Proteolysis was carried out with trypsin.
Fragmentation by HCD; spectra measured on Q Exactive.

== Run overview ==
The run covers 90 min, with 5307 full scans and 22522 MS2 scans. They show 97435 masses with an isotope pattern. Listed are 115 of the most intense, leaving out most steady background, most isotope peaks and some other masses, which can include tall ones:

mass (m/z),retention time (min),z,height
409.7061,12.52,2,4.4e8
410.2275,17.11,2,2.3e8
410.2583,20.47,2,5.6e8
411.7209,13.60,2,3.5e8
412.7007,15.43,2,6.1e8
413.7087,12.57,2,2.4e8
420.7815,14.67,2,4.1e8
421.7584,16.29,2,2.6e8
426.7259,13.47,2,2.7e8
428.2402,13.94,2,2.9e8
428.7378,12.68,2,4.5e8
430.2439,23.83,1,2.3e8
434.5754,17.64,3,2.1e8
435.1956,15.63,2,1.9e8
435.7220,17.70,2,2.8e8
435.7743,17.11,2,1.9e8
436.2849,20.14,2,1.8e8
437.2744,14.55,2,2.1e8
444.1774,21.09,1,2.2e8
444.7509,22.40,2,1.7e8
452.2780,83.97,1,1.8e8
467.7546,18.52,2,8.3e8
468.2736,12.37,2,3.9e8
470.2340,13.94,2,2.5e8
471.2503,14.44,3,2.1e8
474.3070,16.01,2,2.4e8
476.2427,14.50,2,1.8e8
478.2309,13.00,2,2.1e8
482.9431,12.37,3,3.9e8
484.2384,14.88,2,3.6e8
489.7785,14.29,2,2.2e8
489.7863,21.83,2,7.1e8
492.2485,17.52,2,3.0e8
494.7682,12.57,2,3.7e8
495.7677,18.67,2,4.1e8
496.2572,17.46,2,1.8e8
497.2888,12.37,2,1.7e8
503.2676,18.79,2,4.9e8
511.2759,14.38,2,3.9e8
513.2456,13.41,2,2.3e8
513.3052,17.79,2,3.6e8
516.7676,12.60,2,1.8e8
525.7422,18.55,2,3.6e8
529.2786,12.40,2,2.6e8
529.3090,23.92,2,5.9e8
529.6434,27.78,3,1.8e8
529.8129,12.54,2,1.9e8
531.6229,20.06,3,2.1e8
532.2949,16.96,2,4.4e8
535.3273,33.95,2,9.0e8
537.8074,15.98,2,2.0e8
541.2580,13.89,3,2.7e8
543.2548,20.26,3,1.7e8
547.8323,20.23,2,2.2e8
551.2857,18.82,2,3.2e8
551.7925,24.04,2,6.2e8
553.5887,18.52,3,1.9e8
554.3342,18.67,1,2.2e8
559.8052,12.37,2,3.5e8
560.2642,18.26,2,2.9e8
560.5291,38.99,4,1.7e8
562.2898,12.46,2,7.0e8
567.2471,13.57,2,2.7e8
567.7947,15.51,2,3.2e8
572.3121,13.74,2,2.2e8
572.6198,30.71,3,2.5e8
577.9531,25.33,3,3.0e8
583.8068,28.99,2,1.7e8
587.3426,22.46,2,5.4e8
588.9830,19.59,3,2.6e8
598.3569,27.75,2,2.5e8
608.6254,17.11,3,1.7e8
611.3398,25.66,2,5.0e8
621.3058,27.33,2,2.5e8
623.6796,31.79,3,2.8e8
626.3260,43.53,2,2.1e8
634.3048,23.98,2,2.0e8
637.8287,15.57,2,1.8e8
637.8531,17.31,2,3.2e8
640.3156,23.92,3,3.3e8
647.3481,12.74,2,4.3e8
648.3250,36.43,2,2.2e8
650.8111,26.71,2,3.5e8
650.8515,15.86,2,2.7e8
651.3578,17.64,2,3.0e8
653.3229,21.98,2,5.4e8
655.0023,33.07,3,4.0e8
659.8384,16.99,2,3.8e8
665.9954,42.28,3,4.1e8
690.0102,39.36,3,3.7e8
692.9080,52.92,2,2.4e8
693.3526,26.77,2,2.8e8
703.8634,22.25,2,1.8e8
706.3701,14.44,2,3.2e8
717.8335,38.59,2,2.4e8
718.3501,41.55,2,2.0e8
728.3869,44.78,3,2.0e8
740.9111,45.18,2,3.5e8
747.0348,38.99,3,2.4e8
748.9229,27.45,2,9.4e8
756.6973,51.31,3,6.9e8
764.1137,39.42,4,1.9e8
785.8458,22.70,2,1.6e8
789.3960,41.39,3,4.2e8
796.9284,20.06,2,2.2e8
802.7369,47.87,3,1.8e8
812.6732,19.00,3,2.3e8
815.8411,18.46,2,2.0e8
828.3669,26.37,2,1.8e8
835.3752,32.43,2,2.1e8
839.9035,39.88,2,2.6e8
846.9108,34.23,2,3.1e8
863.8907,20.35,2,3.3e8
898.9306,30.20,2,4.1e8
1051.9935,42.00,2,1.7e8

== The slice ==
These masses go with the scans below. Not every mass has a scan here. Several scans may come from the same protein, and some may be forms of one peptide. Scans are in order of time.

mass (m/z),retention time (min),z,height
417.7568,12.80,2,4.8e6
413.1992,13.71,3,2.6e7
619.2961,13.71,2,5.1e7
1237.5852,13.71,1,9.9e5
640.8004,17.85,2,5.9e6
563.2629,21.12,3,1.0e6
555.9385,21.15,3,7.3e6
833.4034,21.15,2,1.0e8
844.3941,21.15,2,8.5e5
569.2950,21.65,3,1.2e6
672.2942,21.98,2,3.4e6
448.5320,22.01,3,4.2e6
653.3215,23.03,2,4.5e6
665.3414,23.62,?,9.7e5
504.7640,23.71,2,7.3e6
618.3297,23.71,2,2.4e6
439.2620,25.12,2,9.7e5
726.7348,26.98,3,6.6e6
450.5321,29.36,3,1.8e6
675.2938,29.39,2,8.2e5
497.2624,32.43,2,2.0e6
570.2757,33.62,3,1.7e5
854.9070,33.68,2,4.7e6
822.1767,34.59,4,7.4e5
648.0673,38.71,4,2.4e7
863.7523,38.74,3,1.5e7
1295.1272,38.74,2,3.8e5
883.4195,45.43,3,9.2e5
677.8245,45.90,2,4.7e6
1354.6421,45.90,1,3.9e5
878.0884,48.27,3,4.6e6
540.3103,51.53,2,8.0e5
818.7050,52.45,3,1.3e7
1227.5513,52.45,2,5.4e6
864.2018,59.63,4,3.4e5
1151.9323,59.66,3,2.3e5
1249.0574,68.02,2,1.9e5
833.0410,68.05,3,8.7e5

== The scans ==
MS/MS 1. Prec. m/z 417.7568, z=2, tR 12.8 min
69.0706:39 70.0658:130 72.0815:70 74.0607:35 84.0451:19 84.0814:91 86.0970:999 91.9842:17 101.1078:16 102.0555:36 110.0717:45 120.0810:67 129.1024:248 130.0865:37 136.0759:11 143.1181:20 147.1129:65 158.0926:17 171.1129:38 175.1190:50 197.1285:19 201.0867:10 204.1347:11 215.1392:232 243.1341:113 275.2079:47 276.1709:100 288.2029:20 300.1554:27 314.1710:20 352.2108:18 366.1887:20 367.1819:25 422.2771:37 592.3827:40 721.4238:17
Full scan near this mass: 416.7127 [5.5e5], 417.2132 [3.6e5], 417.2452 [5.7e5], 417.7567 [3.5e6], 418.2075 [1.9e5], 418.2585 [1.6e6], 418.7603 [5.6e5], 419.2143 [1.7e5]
Peptide: IEAVFKK
How sure: fairly high, 90%
Fragment assignments: 147.1129 [y1], 275.2079 [y2], 422.2771 [y3], 592.3827 [y5], 721.4238 [y6], 243.1341 [b2], 314.1710 [b3], 129.1024 [y1-18], 130.0865 [y1-17], 352.2108 [y6-18(2+)], 215.1392 [a2], 143.1181 [int AV-28], 171.1129 [int AV], 201.0867 [int EA], 276.1709 [int FK], 300.1554 [int EAV], 72.0815 [immonium V], 84.0451 [immonium E-18], 84.0814 [immonium K-17], 86.0970 [immonium L/I], 101.1078 [immonium K], 102.0555 [immonium E], 120.0810 [immonium F]

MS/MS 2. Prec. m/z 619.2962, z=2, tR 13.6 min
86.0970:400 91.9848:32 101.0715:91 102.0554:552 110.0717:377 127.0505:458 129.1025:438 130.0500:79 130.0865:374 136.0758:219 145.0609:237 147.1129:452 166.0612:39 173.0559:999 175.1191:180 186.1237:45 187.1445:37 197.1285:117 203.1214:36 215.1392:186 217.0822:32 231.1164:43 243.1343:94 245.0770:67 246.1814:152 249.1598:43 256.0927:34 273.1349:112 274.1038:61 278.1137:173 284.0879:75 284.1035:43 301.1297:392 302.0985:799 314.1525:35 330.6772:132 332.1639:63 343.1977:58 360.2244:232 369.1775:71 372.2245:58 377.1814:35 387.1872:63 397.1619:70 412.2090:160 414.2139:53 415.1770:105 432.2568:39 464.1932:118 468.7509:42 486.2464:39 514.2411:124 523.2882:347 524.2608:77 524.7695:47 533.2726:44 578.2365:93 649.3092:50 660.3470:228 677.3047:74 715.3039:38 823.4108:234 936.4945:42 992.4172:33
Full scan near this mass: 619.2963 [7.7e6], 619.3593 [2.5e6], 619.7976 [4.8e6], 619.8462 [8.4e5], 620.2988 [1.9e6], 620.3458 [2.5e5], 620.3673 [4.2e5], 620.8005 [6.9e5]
Peptide: GDEIYHYNVK
How sure: high, 99%
Fragment assignments: 147.1129 [y1], 246.1814 [y2], 360.2244 [y3], 523.2882 [y4], 660.3470 [y5], 330.6772 [y5(2+)], 823.4108 [y6], 412.2090 [y6(2+)], 936.4945 [y7], 468.7509 [y7(2+)], 533.2726 [y8(2+)], 173.0559 [b2], 302.0985 [b3], 715.3039 [b6], 992.4172 [b8], 129.1025 [y1-18], 130.0865 [y1-17], 343.1977 [y3-17], 284.0879 [b3-18], 145.0609 [a2], 274.1038 [a3], 215.1392 [int EI-28], 217.0822 [int DE-28], 243.1343 [int EI], 245.0770 [int DE], 273.1349 [int YH-28], 278.1137 [int YN], 301.1297 [int YH], 377.1814 [int YNV], 414.2139 [int IYH], 464.1932 [int YHY], 514.2411 [int HYNV], 578.2365 [int YHYN], 86.0970 [immonium L/I], 102.0554 [immonium E], 110.0717 [immonium H], 136.0758 [immonium Y]

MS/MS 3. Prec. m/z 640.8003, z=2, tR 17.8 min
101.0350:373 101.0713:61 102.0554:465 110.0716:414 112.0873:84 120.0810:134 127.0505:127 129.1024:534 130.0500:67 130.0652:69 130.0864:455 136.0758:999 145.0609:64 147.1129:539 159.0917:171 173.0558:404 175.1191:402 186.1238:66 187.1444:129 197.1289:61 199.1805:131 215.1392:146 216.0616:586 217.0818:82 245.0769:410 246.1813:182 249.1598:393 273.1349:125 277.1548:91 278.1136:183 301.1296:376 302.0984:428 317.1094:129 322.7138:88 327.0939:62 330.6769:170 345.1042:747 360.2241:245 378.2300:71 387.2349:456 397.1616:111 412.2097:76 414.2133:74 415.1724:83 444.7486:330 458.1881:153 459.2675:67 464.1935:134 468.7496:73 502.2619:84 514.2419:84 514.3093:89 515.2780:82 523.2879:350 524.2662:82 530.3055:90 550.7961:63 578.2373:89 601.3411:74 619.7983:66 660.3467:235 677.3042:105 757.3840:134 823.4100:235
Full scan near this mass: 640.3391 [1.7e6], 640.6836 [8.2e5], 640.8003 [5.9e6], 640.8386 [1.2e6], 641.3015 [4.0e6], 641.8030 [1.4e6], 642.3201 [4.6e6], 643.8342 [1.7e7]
Relative to scan 2, the neutral mass is about 43.01 Da heavier. Recurring here: scan 2's y2, y3, y4, y5, y5(2+), y6, y6(2+) and y7(2+). Moved by the same mass: that scan's b2 to 216.0616, b3 to 345.1042.
Peptide: (carb)-GDEIYHYNVK
How sure: fairly high, 85%
Fragment assignments: 147.1129 [y1], 246.1813 [y2], 360.2241 [y3], 523.2879 [y4], 660.3467 [y5], 330.6769 [y5(2+)], 823.4100 [y6], 412.2097 [y6(2+)], 468.7496 [y7(2+)], 101.0350 [b1], 216.0616 [b2], 345.1042 [b3], 458.1881 [b4], 129.1024 [y1-18], 130.0864 [y1-17], 524.2662 [y8-18(2+)], 327.0939 [b3-18], 317.1094 [a3], 217.0818 [int DE-28], 245.0769 [int DE], 249.1598 [int IY-28], 273.1349 [int YH-28], 277.1548 [int IY], 278.1136 [int YN], 301.1296 [int YH], 414.2133 [int IYH], 415.1724 [int HYN], 464.1935 [int YHY], 514.2419 [int HYNV], 578.2373 [int YHYN], 102.0554 [immonium E], 110.0716 [immonium H], 136.0758 [immonium Y]

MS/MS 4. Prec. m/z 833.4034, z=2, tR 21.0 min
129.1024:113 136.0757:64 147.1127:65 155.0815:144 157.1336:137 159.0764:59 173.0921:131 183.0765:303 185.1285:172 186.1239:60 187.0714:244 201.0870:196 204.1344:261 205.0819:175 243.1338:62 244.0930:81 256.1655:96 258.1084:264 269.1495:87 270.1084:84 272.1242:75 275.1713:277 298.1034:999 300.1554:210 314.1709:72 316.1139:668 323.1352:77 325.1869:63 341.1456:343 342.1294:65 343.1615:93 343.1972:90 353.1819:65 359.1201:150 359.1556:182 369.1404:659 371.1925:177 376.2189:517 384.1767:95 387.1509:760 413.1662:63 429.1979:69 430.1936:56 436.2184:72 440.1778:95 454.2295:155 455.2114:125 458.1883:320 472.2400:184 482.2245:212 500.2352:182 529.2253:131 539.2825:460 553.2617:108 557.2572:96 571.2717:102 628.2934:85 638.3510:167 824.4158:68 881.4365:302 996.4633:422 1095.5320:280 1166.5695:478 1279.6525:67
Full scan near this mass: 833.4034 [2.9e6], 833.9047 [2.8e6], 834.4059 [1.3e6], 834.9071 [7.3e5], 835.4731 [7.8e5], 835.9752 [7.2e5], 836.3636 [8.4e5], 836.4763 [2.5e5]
Peptide: EADAIAVDGGEVYTAGK
How sure: high, 99%
Fragment assignments: 147.1127 [y1], 204.1344 [y2], 275.1713 [y3], 376.2189 [y4], 539.2825 [y5], 638.3510 [y6], 824.4158 [y8], 881.4365 [y9], 996.4633 [y10], 1095.5320 [y11], 1166.5695 [y12], 1279.6525 [y13], 201.0870 [b2], 316.1139 [b3], 387.1509 [b4], 500.2352 [b5], 571.2717 [b6], 129.1024 [y1-18], 186.1239 [y2-18], 183.0765 [b2-18], 298.1034 [b3-18], 369.1404 [b4-18], 482.2245 [b5-18], 553.2617 [b6-18], 173.0921 [a2], 359.1556 [a4], 472.2400 [a5], 157.1336 [int AI-28], 159.0764 [int AD-28], 185.1285 [int AI], 187.0714 [int AD], 244.0930 [int GGE], 256.1655 [int AIA], 258.1084 [int ADA], 272.1242 [int VDG], 300.1554 [int DAI], 343.1615 [int AVDG], 359.1201 [int DGGE], 371.1925 [int ADAI], 136.0757 [immonium Y]

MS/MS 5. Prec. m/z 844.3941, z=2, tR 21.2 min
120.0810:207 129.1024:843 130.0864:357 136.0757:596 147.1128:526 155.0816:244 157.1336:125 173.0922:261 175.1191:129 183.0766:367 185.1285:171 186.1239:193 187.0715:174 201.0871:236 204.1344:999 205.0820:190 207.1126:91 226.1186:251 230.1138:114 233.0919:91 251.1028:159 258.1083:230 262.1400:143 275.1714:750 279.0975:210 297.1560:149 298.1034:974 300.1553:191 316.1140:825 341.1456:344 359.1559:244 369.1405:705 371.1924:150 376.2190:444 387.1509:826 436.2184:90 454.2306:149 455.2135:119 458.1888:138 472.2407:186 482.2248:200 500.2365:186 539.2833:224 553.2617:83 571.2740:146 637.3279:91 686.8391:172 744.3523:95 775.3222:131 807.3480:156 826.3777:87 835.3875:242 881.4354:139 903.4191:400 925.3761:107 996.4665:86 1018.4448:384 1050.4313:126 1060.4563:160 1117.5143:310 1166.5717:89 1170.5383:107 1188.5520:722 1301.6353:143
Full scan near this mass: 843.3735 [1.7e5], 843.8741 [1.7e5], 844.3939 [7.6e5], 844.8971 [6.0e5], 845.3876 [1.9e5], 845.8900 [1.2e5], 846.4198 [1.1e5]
Against scan 4, the neutral mass is about 21.98 Da heavier. Recurring here: scan 4's b5, b6, y1, y2, y3, y4, y5 and y9. Shifted by that mass: that scan's y10 to 1018.4448, y11 to 1117.5143, y12 to 1188.5520, y13 to 1301.6353.
Peptide: EADAIAVDGGEVYTAGK with a sodium ion in place of a proton (+21.982 Da) (unlocalised)
How sure: fairly high, 90%
Fragment assignments: 147.1128 [y1], 204.1344 [y2], 275.1714 [y3], 376.2190 [y4], 539.2833 [y5], 881.4354 [y9], 1018.4448 [y10], 1117.5143 [y11], 1188.5520 [y12], 1301.6353 [y13], 686.8391 [y14(2+)], 744.3523 [y15(2+)], 201.0871 [b2], 316.1140 [b3], 387.1509 [b4], 500.2365 [b5], 571.2740 [b6], 807.3480 [b8], 1050.4313 [b11], 129.1024 [y1-18], 130.0864 [y1-17], 186.1239 [y2-18], 1170.5383 [y12-18], 183.0766 [b2-18], 298.1034 [b3-18], 369.1405 [b4-18], 482.2248 [b5-18], 553.2617 [b6-18], 173.0922 [a2], 359.1559 [a4], 472.2407 [a5], 835.3875 [prec-18(2+)], 157.1336 [int AI-28], 185.1285 [int AI], 187.0715 [int AD], 230.1138 [int TAG], 258.1083 [int ADA], 300.1553 [int DAI], 371.1924 [int ADAI], 136.0757 [immonium Y]

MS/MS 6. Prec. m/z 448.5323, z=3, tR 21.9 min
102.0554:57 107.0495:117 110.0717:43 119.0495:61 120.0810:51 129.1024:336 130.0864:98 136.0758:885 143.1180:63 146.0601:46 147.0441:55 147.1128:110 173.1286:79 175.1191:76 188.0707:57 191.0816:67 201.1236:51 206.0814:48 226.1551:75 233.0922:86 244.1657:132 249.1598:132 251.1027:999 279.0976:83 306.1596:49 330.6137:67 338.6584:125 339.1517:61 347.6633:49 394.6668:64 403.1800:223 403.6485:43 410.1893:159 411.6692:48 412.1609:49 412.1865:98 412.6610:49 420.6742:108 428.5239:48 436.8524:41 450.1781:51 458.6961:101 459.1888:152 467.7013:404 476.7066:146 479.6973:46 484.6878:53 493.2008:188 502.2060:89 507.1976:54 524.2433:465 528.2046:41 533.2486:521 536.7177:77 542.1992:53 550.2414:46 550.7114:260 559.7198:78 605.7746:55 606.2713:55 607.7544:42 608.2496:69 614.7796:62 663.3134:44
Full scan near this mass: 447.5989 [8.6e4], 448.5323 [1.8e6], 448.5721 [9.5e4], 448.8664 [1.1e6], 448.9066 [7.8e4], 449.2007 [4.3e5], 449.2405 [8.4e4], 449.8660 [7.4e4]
Peptide: DYIEELQGNPK with a calcium ion in place of two protons (+37.947 Da) (unlocalised)
How sure: fairly high, 90%
Fragment assignments: 147.1128 [y1], 244.1657 [y2], 412.1865 [y7(2+)], 476.7066 [y8(2+)], 533.2486 [y9(2+)], 614.7796 [y10(2+)], 410.1893 [y10(3+)], 279.0976 [b2], 129.1024 [y1-18], 130.0864 [y1-17], 226.1551 [y2-18], 403.1800 [y7-18(2+)], 467.7013 [y8-18(2+)], 524.2433 [y9-18(2+)], 605.7746 [y10-18(2+)], 606.2713 [y10-17(2+)], 251.1027 [a2], 102.0554 [immonium E], 136.0758 [immonium Y]

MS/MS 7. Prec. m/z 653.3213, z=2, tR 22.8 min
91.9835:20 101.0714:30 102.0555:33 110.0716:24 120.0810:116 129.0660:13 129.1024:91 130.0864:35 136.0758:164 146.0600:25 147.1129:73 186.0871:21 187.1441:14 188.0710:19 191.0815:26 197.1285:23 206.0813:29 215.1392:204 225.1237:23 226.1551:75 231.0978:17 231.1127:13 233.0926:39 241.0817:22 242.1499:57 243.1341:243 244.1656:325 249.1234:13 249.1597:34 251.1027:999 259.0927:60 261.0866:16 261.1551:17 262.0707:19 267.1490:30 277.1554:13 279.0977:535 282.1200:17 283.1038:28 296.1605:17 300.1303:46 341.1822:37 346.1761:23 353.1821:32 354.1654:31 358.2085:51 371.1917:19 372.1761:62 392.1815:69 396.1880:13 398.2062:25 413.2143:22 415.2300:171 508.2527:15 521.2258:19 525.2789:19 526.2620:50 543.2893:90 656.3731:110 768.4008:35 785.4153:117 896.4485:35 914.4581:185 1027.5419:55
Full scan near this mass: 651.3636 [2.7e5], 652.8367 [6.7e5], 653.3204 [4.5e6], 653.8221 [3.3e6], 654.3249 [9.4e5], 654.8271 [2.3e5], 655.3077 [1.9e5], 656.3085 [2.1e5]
Compared with scan 6, this peptide measures about 37.95 Da lighter. Recurring here: scan 6's b2, y1 and y2.
Peptide: DYIEELQGNPK
How sure: high, 99%
Fragment assignments: 147.1129 [y1], 244.1656 [y2], 358.2085 [y3], 415.2300 [y4], 543.2893 [y5], 656.3731 [y6], 785.4153 [y7], 914.4581 [y8], 1027.5419 [y9], 279.0977 [b2], 392.1815 [b3], 521.2258 [b4], 129.1024 [y1-18], 130.0864 [y1-17], 226.1551 [y2-18], 341.1822 [y3-17], 398.2062 [y4-17], 526.2620 [y5-17], 896.4485 [y8-18], 261.0866 [b2-18], 251.1027 [a2], 186.0871 [int QG], 215.1392 [int IE-28], 225.1237 [int IE-18], 231.0978 [int EE-28], 241.0817 [int EE-18], 242.1499 [int LQ], 243.1341 [int IE], 249.1597 [int YI-28], 259.0927 [int EE], 277.1554 [int YI], 300.1303 [int QGN], 353.1821 [int ELQ-18], 354.1654 [int IEE-18], 371.1917 [int ELQ], 372.1761 [int IEE], 413.2143 [int LQGN], 101.0714 [immonium Q], 102.0555 [immonium E], 136.0758 [immonium Y]

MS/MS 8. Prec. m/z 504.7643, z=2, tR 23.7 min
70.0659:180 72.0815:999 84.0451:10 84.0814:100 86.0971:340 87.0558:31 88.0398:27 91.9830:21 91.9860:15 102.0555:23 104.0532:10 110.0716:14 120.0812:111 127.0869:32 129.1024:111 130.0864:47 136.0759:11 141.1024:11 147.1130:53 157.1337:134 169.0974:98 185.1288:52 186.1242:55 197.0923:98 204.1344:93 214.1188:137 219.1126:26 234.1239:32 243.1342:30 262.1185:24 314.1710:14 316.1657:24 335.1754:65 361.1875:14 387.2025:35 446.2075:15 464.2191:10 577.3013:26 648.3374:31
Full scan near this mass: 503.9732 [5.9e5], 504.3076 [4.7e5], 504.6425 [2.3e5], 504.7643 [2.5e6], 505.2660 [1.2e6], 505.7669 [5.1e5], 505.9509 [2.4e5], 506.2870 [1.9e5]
Peptide: VNFALEMGK
How sure: high, 99%
Fragment assignments: 147.1130 [y1], 204.1344 [y2], 335.1754 [y3], 464.2191 [y4], 577.3013 [y5], 648.3374 [y6], 214.1188 [b2], 361.1875 [b3], 129.1024 [y1-18], 130.0864 [y1-17], 446.2075 [y4-18], 197.0923 [b2-17], 186.1242 [a2], 157.1337 [int AL-28], 185.1288 [int AL], 219.1126 [int FA], 234.1239 [int NF-28], 243.1342 [int LE], 262.1185 [int NF], 314.1710 [int ALE], 72.0815 [immonium V], 84.0451 [immonium E-18], 84.0814 [immonium K-17], 86.0971 [immonium L/I], 87.0558 [immonium N], 102.0555 [immonium E], 104.0532 [immonium M], 120.0812 [immonium F]

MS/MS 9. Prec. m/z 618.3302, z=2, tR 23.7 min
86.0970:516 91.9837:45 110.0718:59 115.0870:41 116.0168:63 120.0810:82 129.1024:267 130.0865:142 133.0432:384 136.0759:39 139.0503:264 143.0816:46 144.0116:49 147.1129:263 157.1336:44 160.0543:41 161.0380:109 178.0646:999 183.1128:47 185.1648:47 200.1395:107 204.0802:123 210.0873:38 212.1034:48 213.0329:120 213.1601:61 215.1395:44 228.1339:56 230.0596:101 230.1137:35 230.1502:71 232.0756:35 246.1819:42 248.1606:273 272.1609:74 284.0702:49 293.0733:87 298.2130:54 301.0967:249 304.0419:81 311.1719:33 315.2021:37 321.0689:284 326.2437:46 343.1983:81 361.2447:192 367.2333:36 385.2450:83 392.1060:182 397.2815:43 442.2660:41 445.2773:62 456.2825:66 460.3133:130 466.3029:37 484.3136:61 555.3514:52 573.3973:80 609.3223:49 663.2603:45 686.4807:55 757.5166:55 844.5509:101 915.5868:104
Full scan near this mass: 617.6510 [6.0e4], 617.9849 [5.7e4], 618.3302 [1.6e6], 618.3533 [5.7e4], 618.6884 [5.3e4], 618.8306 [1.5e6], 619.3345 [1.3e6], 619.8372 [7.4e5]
Peptide: C(cam)C(cam)ASAIIVLTK
How sure: high, 99%
Fragment assignments: 147.1129 [y1], 248.1606 [y2], 361.2447 [y3], 460.3133 [y4], 573.3973 [y5], 686.4807 [y6], 757.5166 [y7], 844.5509 [y8], 915.5868 [y9], 321.0689 [b2], 392.1060 [b3], 663.2603 [b6], 129.1024 [y1-18], 130.0865 [y1-17], 230.1502 [y2-18], 133.0432 [a1], 293.0733 [a2], 609.3223 [prec-18(2+)], 185.1648 [int IV-28], 204.0802 [int C(cam)A-28], 212.1034 [int ASA-18], 213.1601 [int IV], 215.1395 [int LT], 230.1137 [int ASA], 232.0756 [int C(cam)A], 272.1609 [int SAI], 298.2130 [int AII], 326.2437 [int IIV], 343.1983 [int ASAI], 385.2450 [int SAII], 397.2815 [int AIIV], 86.0970 [immonium L/I]

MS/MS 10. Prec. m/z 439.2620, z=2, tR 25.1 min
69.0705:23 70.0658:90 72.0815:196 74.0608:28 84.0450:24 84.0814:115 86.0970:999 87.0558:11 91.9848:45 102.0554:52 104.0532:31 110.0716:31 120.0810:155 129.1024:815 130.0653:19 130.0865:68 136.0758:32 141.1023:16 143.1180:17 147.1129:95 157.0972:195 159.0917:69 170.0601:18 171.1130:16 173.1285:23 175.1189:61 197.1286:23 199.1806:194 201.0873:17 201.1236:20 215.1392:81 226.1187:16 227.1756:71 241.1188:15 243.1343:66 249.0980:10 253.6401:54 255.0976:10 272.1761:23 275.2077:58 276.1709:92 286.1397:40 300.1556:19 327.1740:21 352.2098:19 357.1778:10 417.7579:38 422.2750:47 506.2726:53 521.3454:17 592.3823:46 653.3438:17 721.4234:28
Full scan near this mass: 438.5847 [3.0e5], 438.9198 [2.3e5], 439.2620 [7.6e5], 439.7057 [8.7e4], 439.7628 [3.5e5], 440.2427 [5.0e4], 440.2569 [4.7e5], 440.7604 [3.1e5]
Relative to scan 1, this peptide measures about 43.01 Da heavier. Recurring here: scan 1's y1, y2, y3, y5 and y6. Shifted by that mass: that scan's b2 to 286.1397, b3 to 357.1778.
Peptide: (carb)-IEAVFKK
How sure: fairly high, 90%
Fragment assignments: 147.1129 [y1], 275.2077 [y2], 422.2750 [y3], 521.3454 [y4], 592.3823 [y5], 721.4234 [y6], 157.0972 [b1], 286.1397 [b2], 357.1778 [b3], 130.0865 [y1-17], 352.2098 [y6-18(2+)], 129.1024 [a1], 143.1180 [int AV-28], 171.1130 [int AV], 201.0873 [int EA], 276.1709 [int FK], 300.1556 [int EAV], 72.0815 [immonium V], 84.0450 [immonium E-18], 84.0814 [immonium K-17], 86.0970 [immonium L/I], 102.0554 [immonium E], 120.0810 [immonium F]

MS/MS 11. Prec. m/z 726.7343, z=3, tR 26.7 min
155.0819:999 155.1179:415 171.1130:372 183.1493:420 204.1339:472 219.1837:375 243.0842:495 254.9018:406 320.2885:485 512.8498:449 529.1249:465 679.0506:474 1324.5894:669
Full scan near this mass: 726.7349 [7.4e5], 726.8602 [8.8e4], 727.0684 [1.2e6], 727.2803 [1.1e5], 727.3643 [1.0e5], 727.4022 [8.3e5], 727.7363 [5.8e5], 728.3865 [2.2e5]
Peptide: unidentified

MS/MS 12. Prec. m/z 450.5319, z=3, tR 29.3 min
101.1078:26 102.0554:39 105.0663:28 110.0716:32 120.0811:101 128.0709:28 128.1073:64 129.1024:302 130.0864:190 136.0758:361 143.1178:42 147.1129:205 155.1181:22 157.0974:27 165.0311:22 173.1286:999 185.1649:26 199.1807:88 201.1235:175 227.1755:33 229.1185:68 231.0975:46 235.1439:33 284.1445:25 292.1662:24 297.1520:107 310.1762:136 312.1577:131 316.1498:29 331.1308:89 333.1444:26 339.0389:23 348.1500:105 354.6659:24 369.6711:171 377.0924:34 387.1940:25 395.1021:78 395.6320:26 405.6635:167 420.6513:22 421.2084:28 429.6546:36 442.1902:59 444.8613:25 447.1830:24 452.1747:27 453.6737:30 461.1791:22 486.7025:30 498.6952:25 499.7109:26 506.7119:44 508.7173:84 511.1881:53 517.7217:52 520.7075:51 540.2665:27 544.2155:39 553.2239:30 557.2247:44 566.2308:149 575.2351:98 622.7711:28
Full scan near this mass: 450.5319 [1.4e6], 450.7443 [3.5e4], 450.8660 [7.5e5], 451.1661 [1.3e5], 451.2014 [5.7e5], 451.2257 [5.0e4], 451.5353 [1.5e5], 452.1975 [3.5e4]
Peptide: SIDLLDDTEYK + a calcium ion in place of two protons (+37.947 Da) (site open)
How sure: fairly high, 90%
Fragment assignments: 147.1129 [y1], 310.1762 [y2], 540.2665 [y4], 461.1791 [y7(2+)], 517.7217 [y8(2+)], 575.2351 [y9(2+)], 201.1235 [b2], 316.1498 [b3], 129.1024 [y1-18], 130.0864 [y1-17], 292.1662 [y2-18], 421.2084 [y3-18], 395.6320 [y6-18(2+)], 452.1747 [y7-18(2+)], 508.7173 [y8-18(2+)], 566.2308 [y9-18(2+)], 622.7711 [y10-18(2+)], 173.1286 [a2], 199.1807 [int LL-28], 227.1755 [int LL], 229.1185 [int ID], 231.0975 [int TE], 101.1078 [immonium K], 102.0554 [immonium E], 136.0758 [immonium Y]

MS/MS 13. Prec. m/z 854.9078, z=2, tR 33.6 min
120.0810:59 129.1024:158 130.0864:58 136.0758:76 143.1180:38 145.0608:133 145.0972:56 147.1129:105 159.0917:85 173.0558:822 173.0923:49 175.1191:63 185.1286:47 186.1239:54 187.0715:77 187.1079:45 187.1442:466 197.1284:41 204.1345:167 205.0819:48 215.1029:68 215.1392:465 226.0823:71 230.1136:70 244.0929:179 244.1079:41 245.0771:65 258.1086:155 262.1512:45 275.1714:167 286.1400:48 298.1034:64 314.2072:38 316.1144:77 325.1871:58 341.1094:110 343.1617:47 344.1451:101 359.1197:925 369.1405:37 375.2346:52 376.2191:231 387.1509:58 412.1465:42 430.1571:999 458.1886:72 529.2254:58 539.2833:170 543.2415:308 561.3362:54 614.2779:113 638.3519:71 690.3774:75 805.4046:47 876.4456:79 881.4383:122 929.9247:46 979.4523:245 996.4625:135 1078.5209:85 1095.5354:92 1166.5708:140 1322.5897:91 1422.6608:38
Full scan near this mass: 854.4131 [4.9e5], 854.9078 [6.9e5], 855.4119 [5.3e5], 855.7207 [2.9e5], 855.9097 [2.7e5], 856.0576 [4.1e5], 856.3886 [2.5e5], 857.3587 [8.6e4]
Compared with scan 4, the neutral mass is about 43.01 Da heavier. The peaks in common include scan 4's y3, y4, y5, y6, y9, y10, y11 and y12. Shifted by that mass: that scan's b2 to 244.0929, b3 to 359.1197, b4 to 430.1571, b5 to 543.2415, b6 to 614.2779.
Peptide: (carb)-EADAIAVDGGEVYTAGK
How sure: fairly high, 90%
Fragment assignments: 147.1129 [y1], 204.1345 [y2], 275.1714 [y3], 376.2191 [y4], 539.2833 [y5], 638.3519 [y6], 881.4383 [y9], 996.4625 [y10], 1095.5354 [y11], 1166.5708 [y12], 173.0558 [b1], 244.0929 [b2], 359.1197 [b3], 430.1571 [b4], 543.2415 [b5], 614.2779 [b6], 129.1024 [y1-18], 130.0864 [y1-17], 186.1239 [y2-18], 187.1079 [y2-17], 226.0823 [b2-18], 341.1094 [b3-18], 412.1465 [b4-18], 145.0608 [a1], 145.0972 [int TA-28], 173.0923 [int TA], 185.1286 [int AI], 187.0715 [int AD], 215.1029 [int VD], 230.1136 [int TAG], 258.1086 [int ADA], 286.1400 [int AVD], 343.1617 [int AVDG], 136.0758 [immonium Y]

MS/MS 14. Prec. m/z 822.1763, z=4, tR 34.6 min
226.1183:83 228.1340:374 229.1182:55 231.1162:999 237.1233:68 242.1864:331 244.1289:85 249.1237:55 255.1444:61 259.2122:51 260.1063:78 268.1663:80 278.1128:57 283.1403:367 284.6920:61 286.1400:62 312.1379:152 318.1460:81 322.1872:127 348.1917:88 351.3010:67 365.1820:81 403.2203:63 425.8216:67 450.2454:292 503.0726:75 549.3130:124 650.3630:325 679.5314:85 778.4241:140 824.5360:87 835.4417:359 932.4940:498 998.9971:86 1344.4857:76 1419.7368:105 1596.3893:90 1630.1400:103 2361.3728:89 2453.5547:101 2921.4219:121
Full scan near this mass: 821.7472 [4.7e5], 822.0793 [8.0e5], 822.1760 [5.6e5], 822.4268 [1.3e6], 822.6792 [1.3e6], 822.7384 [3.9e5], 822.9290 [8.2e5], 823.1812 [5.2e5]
Peptide: VMIKPYSPMTFVQTDKPIYNPGQTVQFR
How sure: fairly high, 90%
Fragment assignments: 322.1872 [y2], 450.2454 [y3], 549.3130 [y4], 650.3630 [y5], 778.4241 [y6], 835.4417 [y7], 932.4940 [y8], 1419.7368 [y12], 231.1162 [b2], 228.1340 [int VQ], 242.1864 [int IK], 244.1289 [int DK], 249.1237 [int TF], 278.1128 [int YN], 283.1403 [int PGQ], 348.1917 [int TFV]

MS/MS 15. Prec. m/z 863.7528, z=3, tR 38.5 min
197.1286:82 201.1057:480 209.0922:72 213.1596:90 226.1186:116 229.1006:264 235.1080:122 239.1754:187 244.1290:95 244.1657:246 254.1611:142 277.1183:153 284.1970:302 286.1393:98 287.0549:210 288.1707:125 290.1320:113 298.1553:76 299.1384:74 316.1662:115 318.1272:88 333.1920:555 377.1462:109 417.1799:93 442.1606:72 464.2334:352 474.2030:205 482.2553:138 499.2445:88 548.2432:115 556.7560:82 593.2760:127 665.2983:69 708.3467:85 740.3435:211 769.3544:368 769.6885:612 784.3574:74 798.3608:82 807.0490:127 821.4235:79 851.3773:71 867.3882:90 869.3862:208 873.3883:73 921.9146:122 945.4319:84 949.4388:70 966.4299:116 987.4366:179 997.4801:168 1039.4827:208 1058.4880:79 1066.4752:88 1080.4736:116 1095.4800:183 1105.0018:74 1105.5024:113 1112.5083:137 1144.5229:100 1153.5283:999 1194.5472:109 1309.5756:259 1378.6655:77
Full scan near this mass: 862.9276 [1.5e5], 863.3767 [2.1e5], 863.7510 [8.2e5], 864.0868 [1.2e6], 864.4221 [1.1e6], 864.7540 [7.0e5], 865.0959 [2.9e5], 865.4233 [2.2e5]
Peptide: GLLPMPRPEEEEVDKEFEMWK
How sure: high, 99%
Fragment assignments: 333.1920 [y2], 464.2334 [y3], 593.2760 [y4], 740.3435 [y5], 869.3862 [y6], 997.4801 [y7], 499.2445 [y7(2+)], 1112.5083 [y8], 556.7560 [y8(2+)], 1039.4827 [y16(2+)], 1105.0018 [y17(2+)], 1153.5283 [y18(2+)], 769.3544 [y18(3+)], 807.0490 [y19(3+)], 284.1970 [b3], 1378.6655 [b12], 316.1662 [y2-17], 851.3773 [y6-18], 1095.4800 [y8-17], 548.2432 [y8-17(2+)], 1194.5472 [y9-17], 1144.5229 [y18-18(2+)], 201.1057 [int PM-28], 229.1006 [int PM], 244.1290 [int DK], 254.1611 [int PR], 277.1183 [int EF], 290.1320 [int MW-28], 318.1272 [int MW], 482.2553 [int PMPR], 708.3467 [int PMPRPE], 769.6885 [y18(3+) isotope], 1105.5024 [y17(2+) isotope]

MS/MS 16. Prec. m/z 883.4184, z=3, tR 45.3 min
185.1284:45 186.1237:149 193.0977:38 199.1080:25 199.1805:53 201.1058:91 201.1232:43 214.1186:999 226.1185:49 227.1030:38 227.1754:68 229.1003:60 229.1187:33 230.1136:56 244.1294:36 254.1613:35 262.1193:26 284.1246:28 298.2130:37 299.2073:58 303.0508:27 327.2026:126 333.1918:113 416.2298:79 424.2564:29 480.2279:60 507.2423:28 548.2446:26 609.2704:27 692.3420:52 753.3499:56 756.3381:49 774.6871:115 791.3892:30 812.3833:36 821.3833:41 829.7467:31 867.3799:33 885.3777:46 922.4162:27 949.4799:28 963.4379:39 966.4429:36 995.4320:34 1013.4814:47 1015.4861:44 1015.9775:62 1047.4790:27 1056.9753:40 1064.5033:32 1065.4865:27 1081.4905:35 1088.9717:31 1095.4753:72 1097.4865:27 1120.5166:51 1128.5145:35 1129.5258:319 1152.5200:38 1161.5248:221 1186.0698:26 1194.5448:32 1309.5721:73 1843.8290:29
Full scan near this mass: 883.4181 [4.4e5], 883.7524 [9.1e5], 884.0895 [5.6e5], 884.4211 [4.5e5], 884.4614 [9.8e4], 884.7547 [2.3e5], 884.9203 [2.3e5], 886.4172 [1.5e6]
Peptide: (carb)-GLLPMPRPEEEEVDKEFEM(ox)WK
How sure: fairly high, 90%
Fragment assignments: 333.1918 [y2], 480.2279 [y3], 609.2704 [y4], 756.3381 [y5], 885.3777 [y6], 1013.4814 [y7], 507.2423 [y7(2+)], 1047.4790 [y16(2+)], 1161.5248 [y18(2+)], 774.6871 [y18(3+)], 812.3833 [y19(3+)], 214.1186 [b2], 327.2026 [b3], 424.2564 [b4], 416.2298 [y3-64], 692.3420 [y5-64], 821.3833 [y6-64], 949.4799 [y7-64], 1064.5033 [y8-64], 1015.4861 [y16-64(2+)], 1129.5258 [y18-64(2+)], 1152.5200 [y18-18(2+)], 186.1237 [a2], 299.2073 [a3], 199.1080 [int PE-28], 199.1805 [int LL-28], 201.1058 [int PM-28], 201.1232 [int EV-28], 227.1030 [int PE], 227.1754 [int LL], 229.1003 [int PM], 229.1187 [int EV], 244.1294 [int DK], 254.1613 [int PR]

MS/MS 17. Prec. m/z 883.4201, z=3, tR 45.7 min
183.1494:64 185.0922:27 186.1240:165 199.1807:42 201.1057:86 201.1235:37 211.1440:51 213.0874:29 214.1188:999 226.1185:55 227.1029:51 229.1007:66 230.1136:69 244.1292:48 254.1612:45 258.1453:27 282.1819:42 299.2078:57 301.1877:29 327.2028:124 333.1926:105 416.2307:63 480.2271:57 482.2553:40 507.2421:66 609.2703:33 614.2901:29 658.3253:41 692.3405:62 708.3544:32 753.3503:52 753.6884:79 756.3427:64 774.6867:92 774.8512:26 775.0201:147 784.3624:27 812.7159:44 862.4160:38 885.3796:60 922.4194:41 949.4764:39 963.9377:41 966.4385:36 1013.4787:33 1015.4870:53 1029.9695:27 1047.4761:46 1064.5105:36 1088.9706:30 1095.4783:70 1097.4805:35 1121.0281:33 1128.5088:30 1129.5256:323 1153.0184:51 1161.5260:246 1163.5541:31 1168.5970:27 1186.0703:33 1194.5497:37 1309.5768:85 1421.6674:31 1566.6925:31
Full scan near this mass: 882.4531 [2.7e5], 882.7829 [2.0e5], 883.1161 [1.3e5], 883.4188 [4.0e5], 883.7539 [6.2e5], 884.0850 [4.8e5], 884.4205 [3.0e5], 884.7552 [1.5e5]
Same precursor as scan 16 and at about the same time. Shared peaks include that scan's y4, y5, y6, y7, y7(2+), y16(2+), y18(2+) and y18(3+).
Peptide: (carb)-GLLPMPRPEEEEVDKEFEM(ox)WK
How sure: fairly high, 85%
Fragment assignments: 333.1926 [y2], 480.2271 [y3], 609.2703 [y4], 756.3427 [y5], 885.3796 [y6], 1013.4787 [y7], 507.2421 [y7(2+)], 1128.5088 [y8], 614.2901 [y9(2+)], 1047.4761 [y16(2+)], 1161.5260 [y18(2+)], 774.6867 [y18(3+)], 214.1188 [b2], 327.2028 [b3], 1421.6674 [b12], 416.2307 [y3-64], 692.3405 [y5-64], 949.4764 [y7-64], 1064.5105 [y8-64], 1129.5256 [y18-64(2+)], 1153.0184 [y18-17(2+)], 186.1240 [a2], 299.2078 [a3], 183.1494 [int LP-28], 201.1057 [int PM-28], 211.1440 [int LP], 227.1029 [int PE], 229.1007 [int PM], 244.1292 [int DK], 254.1612 [int PR], 258.1453 [int KE], 482.2553 [int PMPR], 708.3544 [int PMPRPE], 775.0201 [y18(3+) isotope]

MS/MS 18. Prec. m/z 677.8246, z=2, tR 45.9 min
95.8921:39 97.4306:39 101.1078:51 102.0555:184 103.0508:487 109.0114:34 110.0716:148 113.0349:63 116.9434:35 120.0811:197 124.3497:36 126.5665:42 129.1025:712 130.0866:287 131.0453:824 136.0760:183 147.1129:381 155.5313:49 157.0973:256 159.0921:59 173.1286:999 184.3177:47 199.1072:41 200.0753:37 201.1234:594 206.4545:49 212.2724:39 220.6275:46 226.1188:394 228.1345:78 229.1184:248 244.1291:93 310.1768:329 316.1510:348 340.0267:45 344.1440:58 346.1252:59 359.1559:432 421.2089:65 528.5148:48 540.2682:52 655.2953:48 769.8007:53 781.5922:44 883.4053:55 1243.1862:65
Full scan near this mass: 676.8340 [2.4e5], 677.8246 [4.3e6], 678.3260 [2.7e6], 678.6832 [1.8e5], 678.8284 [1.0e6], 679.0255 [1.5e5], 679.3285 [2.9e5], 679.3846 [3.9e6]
Compared with scan 12, the neutral mass is about 5.06 Da heavier. The peaks in common include scan 12's y1, y2 and y4.
Peptide: (carb)-SIDLLDDTEYK
How sure: fairly high, 90%
Fragment assignments: 147.1129 [y1], 310.1768 [y2], 540.2682 [y4], 655.2953 [y5], 883.4053 [y7], 131.0453 [b1], 244.1291 [b2], 359.1559 [b3], 129.1025 [y1-18], 130.0866 [y1-17], 421.2089 [y3-18], 226.1188 [b2-18], 103.0508 [a1], 201.1234 [int ID-28], 229.1184 [int ID], 344.1440 [int LDD], 346.1252 [int DTE], 101.1078 [immonium K], 102.0555 [immonium E], 136.0760 [immonium Y]

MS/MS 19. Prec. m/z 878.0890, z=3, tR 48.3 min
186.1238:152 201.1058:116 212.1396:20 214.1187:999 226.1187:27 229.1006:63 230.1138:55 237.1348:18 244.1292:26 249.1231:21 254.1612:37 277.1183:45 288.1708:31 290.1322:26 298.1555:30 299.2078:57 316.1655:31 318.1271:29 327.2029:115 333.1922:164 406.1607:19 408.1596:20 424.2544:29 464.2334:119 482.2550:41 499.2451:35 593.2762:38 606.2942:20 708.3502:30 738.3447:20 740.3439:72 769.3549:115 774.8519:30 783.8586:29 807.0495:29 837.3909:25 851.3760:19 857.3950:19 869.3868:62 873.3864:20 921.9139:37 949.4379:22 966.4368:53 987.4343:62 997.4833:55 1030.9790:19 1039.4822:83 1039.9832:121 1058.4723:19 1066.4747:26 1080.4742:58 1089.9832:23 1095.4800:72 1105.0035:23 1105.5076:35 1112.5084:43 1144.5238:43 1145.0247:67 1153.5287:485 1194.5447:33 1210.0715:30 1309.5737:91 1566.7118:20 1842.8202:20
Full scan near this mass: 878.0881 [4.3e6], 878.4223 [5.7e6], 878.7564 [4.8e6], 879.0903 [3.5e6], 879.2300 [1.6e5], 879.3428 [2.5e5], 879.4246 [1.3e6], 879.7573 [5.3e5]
Relative to scan 16, the neutral mass is about 15.99 Da lighter. Shared peaks include scan 16's b2, b3, b4 and y2. Shifted by that mass: scan 16's y3 to 464.2334, y4 to 593.2762, y5 to 740.3439, y6 to 869.3868, y7 to 997.4833.
Peptide: (carb)-GLLPMPRPEEEEVDKEFEMWK
How sure: fairly high, 85%
Fragment assignments: 333.1922 [y2], 464.2334 [y3], 593.2762 [y4], 740.3439 [y5], 869.3868 [y6], 997.4833 [y7], 499.2451 [y7(2+)], 1112.5084 [y8], 606.2942 [y9(2+)], 1039.4822 [y16(2+)], 1105.0035 [y17(2+)], 1153.5287 [y18(2+)], 769.3549 [y18(3+)], 1210.0715 [y19(2+)], 807.0495 [y19(3+)], 214.1187 [b2], 327.2029 [b3], 424.2544 [b4], 316.1655 [y2-17], 851.3760 [y6-18], 1095.4800 [y8-17], 1194.5447 [y9-17], 1144.5238 [y18-18(2+)], 1145.0247 [y18-17(2+)], 186.1238 [a2], 299.2078 [a3], 201.1058 [int PM-28], 229.1006 [int PM], 244.1292 [int DK], 249.1231 [int EF-28], 254.1612 [int PR], 277.1183 [int EF], 290.1322 [int MW-28], 318.1271 [int MW], 406.1607 [int EFE], 408.1596 [int FEM], 482.2550 [int PMPR], 708.3502 [int PMPRPE], 738.3447 [int PRPEEE], 1039.9832 [y16(2+) isotope], 1105.5076 [y17(2+) isotope]

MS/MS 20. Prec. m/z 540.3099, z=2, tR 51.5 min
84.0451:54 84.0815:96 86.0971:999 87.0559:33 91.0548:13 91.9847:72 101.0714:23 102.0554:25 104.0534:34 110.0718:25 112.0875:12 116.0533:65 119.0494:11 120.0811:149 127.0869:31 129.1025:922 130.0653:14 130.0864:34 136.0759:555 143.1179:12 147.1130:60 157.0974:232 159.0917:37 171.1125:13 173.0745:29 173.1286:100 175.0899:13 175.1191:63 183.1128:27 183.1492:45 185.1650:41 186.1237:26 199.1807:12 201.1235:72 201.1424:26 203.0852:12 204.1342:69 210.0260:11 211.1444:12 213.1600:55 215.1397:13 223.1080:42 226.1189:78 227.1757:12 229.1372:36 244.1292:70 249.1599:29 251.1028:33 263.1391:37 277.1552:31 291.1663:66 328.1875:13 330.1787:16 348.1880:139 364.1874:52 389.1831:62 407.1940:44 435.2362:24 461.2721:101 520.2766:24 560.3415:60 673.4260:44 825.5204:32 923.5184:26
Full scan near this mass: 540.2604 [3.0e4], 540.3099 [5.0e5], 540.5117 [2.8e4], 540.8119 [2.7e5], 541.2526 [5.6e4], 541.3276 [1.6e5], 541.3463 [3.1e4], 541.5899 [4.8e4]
Peptide: KYDLVISNK
How sure: very low, 30%
Next best: KYLDVISNK [very low, 30%]
Fragment assignments for the first candidate: 147.1130 [y1], 348.1880 [y3], 461.2721 [y4], 560.3415 [y5], 673.4260 [y6], 407.1940 [b3], 520.2766 [b4], 129.1025 [y1-18], 130.0864 [y1-17], 244.1292 [y2-17], 330.1787 [y3-18], 389.1831 [b3-18], 173.1286 [int IS-28], 183.1128 [int IS-18], 185.1650 [int LV-28], 201.1235 [int IS], 213.1600 [int LV], 328.1875 [int DLV], 84.0815 [immonium K-17], 86.0971 [immonium L/I], 87.0559 [immonium N], 136.0759 [immonium Y]

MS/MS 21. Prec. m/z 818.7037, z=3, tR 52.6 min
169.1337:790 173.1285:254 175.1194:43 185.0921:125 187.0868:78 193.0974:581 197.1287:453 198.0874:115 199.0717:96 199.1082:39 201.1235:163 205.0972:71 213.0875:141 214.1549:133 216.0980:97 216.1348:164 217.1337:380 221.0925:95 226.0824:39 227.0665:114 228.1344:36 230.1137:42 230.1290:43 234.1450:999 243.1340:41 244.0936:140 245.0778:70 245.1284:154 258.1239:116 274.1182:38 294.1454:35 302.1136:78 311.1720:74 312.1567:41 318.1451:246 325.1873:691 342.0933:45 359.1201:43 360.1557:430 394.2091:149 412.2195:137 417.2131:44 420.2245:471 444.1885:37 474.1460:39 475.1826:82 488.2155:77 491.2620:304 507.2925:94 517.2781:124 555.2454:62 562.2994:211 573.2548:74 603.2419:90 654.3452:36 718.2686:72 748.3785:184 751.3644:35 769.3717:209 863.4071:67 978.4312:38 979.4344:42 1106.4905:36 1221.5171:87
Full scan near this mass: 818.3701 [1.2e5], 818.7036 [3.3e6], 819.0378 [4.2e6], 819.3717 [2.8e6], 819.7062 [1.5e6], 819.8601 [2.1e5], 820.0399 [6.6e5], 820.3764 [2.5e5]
Peptide: GYPVQSIEDPFDQDDWAAWSK
How sure: high, 99%
Fragment assignments: 234.1450 [y2], 420.2245 [y3], 491.2620 [y4], 562.2994 [y5], 748.3785 [y6], 863.4071 [y7], 978.4312 [y8], 1106.4905 [y9], 1221.5171 [y10], 221.0925 [b2], 318.1451 [b3], 417.2131 [b4], 216.1348 [y2-18], 193.0974 [a2], 325.1873 [int PVQ], 359.1201 [int DQD], 360.1557 [int DPF], 412.2195 [int PVQS], 444.1885 [int DWAA], 474.1460 [int DQDD], 475.1826 [int DPFD], 488.2155 [int PFDQ], 603.2419 [int PFDQD], 654.3452 [int PVQSIE], 718.2686 [int PFDQDD], 979.4344 [y8 isotope]

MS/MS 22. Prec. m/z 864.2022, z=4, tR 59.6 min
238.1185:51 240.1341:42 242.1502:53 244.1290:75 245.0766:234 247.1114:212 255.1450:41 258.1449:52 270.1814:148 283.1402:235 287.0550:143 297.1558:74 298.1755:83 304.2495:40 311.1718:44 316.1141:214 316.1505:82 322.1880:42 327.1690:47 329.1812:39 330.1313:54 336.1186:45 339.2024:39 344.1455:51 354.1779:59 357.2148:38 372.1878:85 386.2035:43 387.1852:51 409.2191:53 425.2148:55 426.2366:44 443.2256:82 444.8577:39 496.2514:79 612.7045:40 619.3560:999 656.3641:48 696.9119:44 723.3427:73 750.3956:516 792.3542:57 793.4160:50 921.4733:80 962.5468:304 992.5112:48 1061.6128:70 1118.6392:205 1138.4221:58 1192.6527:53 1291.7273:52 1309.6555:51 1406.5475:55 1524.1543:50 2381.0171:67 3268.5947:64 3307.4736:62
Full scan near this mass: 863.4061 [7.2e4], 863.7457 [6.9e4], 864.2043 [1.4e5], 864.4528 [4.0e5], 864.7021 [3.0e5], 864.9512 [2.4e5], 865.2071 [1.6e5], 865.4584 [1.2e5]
Peptide: VAVSEVAHQASLDVDEAGATAAAATGVVLMPLSFR
How sure: fairly high, 90%
Fragment assignments: 322.1880 [y2], 409.2191 [y3], 619.3560 [y5], 750.3956 [y6], 962.5468 [y8], 1061.6128 [y9], 1118.6392 [y10], 270.1814 [b3], 357.2148 [b4], 656.3641 [b7], 793.4160 [b8], 921.4733 [b9], 992.5112 [b10], 1192.6527 [b12], 339.2024 [b4-18], 240.1341 [int AVS-18], 244.1290 [int ATA], 245.0766 [int DE], 258.1449 [int AVS], 298.1755 [int PLS], 316.1141 [int DEA], 316.1505 [int VSE], 329.1812 [int ATGV], 330.1313 [int DVD], 344.1455 [int VDE], 387.1852 [int AVSE]

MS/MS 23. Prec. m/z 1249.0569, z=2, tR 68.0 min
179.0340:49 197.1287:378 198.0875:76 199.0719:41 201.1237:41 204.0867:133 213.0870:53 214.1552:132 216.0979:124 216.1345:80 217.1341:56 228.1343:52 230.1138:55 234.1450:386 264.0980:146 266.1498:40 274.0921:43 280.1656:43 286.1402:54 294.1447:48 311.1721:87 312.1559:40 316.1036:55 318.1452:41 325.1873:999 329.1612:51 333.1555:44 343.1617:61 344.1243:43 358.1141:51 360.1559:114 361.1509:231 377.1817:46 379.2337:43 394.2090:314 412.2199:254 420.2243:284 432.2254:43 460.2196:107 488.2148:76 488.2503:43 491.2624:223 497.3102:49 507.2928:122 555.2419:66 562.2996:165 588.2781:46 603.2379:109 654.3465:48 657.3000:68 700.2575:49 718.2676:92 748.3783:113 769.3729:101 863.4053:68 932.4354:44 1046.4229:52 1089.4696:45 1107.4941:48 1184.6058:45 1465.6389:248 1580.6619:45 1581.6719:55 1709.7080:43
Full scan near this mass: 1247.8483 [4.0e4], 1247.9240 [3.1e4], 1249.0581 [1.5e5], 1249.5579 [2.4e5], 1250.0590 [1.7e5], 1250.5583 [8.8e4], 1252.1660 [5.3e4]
Compared with scan 21, this peptide measures about 43.01 Da heavier. Shared peaks include scan 21's y2, y3, y4, y5, y6 and y7. Moved by the same mass: that scan's b2 to 264.0980, b3 to 361.1509, b4 to 460.2196.
Peptide: (carb)-GYPVQSIEDPFDQDDWAAWSK
How sure: fairly high, 90%
Fragment assignments: 234.1450 [y2], 420.2243 [y3], 491.2624 [y4], 562.2996 [y5], 748.3783 [y6], 863.4053 [y7], 1465.6389 [y12], 1580.6619 [y13], 1709.7080 [y14], 264.0980 [b2], 361.1509 [b3], 460.2196 [b4], 588.2781 [b5], 216.1345 [y2-18], 1089.4696 [y9-17], 657.3000 [b6-18], 333.1555 [a3], 432.2254 [a4], 325.1873 [int PVQ], 329.1612 [int WAA], 360.1559 [int DPF], 412.2199 [int PVQS], 488.2148 [int PFDQ], 488.2503 [int YPVQ], 603.2379 [int PFDQD], 654.3465 [int PVQSIE], 718.2676 [int PFDQDD], 1581.6719 [y13 isotope]

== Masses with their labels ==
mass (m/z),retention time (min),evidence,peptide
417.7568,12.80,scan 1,IEAVFKK
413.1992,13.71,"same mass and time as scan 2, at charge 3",GDEIYHYNVK
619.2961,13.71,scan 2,GDEIYHYNVK
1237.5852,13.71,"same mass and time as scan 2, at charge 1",GDEIYHYNVK
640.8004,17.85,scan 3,(carb)-GDEIYHYNVK
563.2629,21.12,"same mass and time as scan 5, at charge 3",EADAIAVDGGEVYTAGK with a sodium ion in place of a proton (+21.982 Da) (unlocalised)
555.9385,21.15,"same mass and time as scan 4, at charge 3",EADAIAVDGGEVYTAGK
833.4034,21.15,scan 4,EADAIAVDGGEVYTAGK
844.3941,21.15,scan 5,EADAIAVDGGEVYTAGK with a sodium ion in place of a proton (+21.982 Da) (unlocalised)
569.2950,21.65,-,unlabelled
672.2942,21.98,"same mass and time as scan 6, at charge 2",DYIEELQGNPK with a calcium ion in place of two protons (+37.947 Da); the site is not settled
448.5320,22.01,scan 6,"DYIEELQGNPK, carrying a calcium ion in place of two protons (+37.947 Da) at an undetermined site"
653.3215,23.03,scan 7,DYIEELQGNPK
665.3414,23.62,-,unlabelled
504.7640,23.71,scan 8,VNFALEMGK
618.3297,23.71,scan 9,C(cam)C(cam)ASAIIVLTK
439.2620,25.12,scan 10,(carb)-IEAVFKK
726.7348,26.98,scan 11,unlabelled
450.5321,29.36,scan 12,"SIDLLDDTEYK, carrying a calcium ion in place of two protons (+37.947 Da) at an undetermined site"
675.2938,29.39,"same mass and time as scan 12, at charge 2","SIDLLDDTEYK plus a calcium ion in place of two protons (+37.947 Da), site not determined"
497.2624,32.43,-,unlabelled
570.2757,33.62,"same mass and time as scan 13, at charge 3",(carb)-EADAIAVDGGEVYTAGK
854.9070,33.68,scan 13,(carb)-EADAIAVDGGEVYTAGK
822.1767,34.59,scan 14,VMIKPYSPMTFVQTDKPIYNPGQTVQFR
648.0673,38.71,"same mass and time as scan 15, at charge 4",GLLPMPRPEEEEVDKEFEMWK
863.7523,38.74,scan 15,GLLPMPRPEEEEVDKEFEMWK
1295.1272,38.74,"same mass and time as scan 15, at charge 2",GLLPMPRPEEEEVDKEFEMWK
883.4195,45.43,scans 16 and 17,(carb)-GLLPMPRPEEEEVDKEFEM(ox)WK
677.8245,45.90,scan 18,(carb)-SIDLLDDTEYK
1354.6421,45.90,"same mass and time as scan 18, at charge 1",(carb)-SIDLLDDTEYK
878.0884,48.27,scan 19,(carb)-GLLPMPRPEEEEVDKEFEMWK
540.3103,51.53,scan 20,KYDLVISNK (only a guess)
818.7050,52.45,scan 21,GYPVQSIEDPFDQDDWAAWSK
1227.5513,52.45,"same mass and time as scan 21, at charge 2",GYPVQSIEDPFDQDDWAAWSK
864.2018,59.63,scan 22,VAVSEVAHQASLDVDEAGATAAAATGVVLMPLSFR
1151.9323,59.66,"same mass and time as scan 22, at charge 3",VAVSEVAHQASLDVDEAGATAAAATGVVLMPLSFR
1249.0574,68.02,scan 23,(carb)-GYPVQSIEDPFDQDDWAAWSK
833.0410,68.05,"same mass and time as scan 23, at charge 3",(carb)-GYPVQSIEDPFDQDDWAAWSK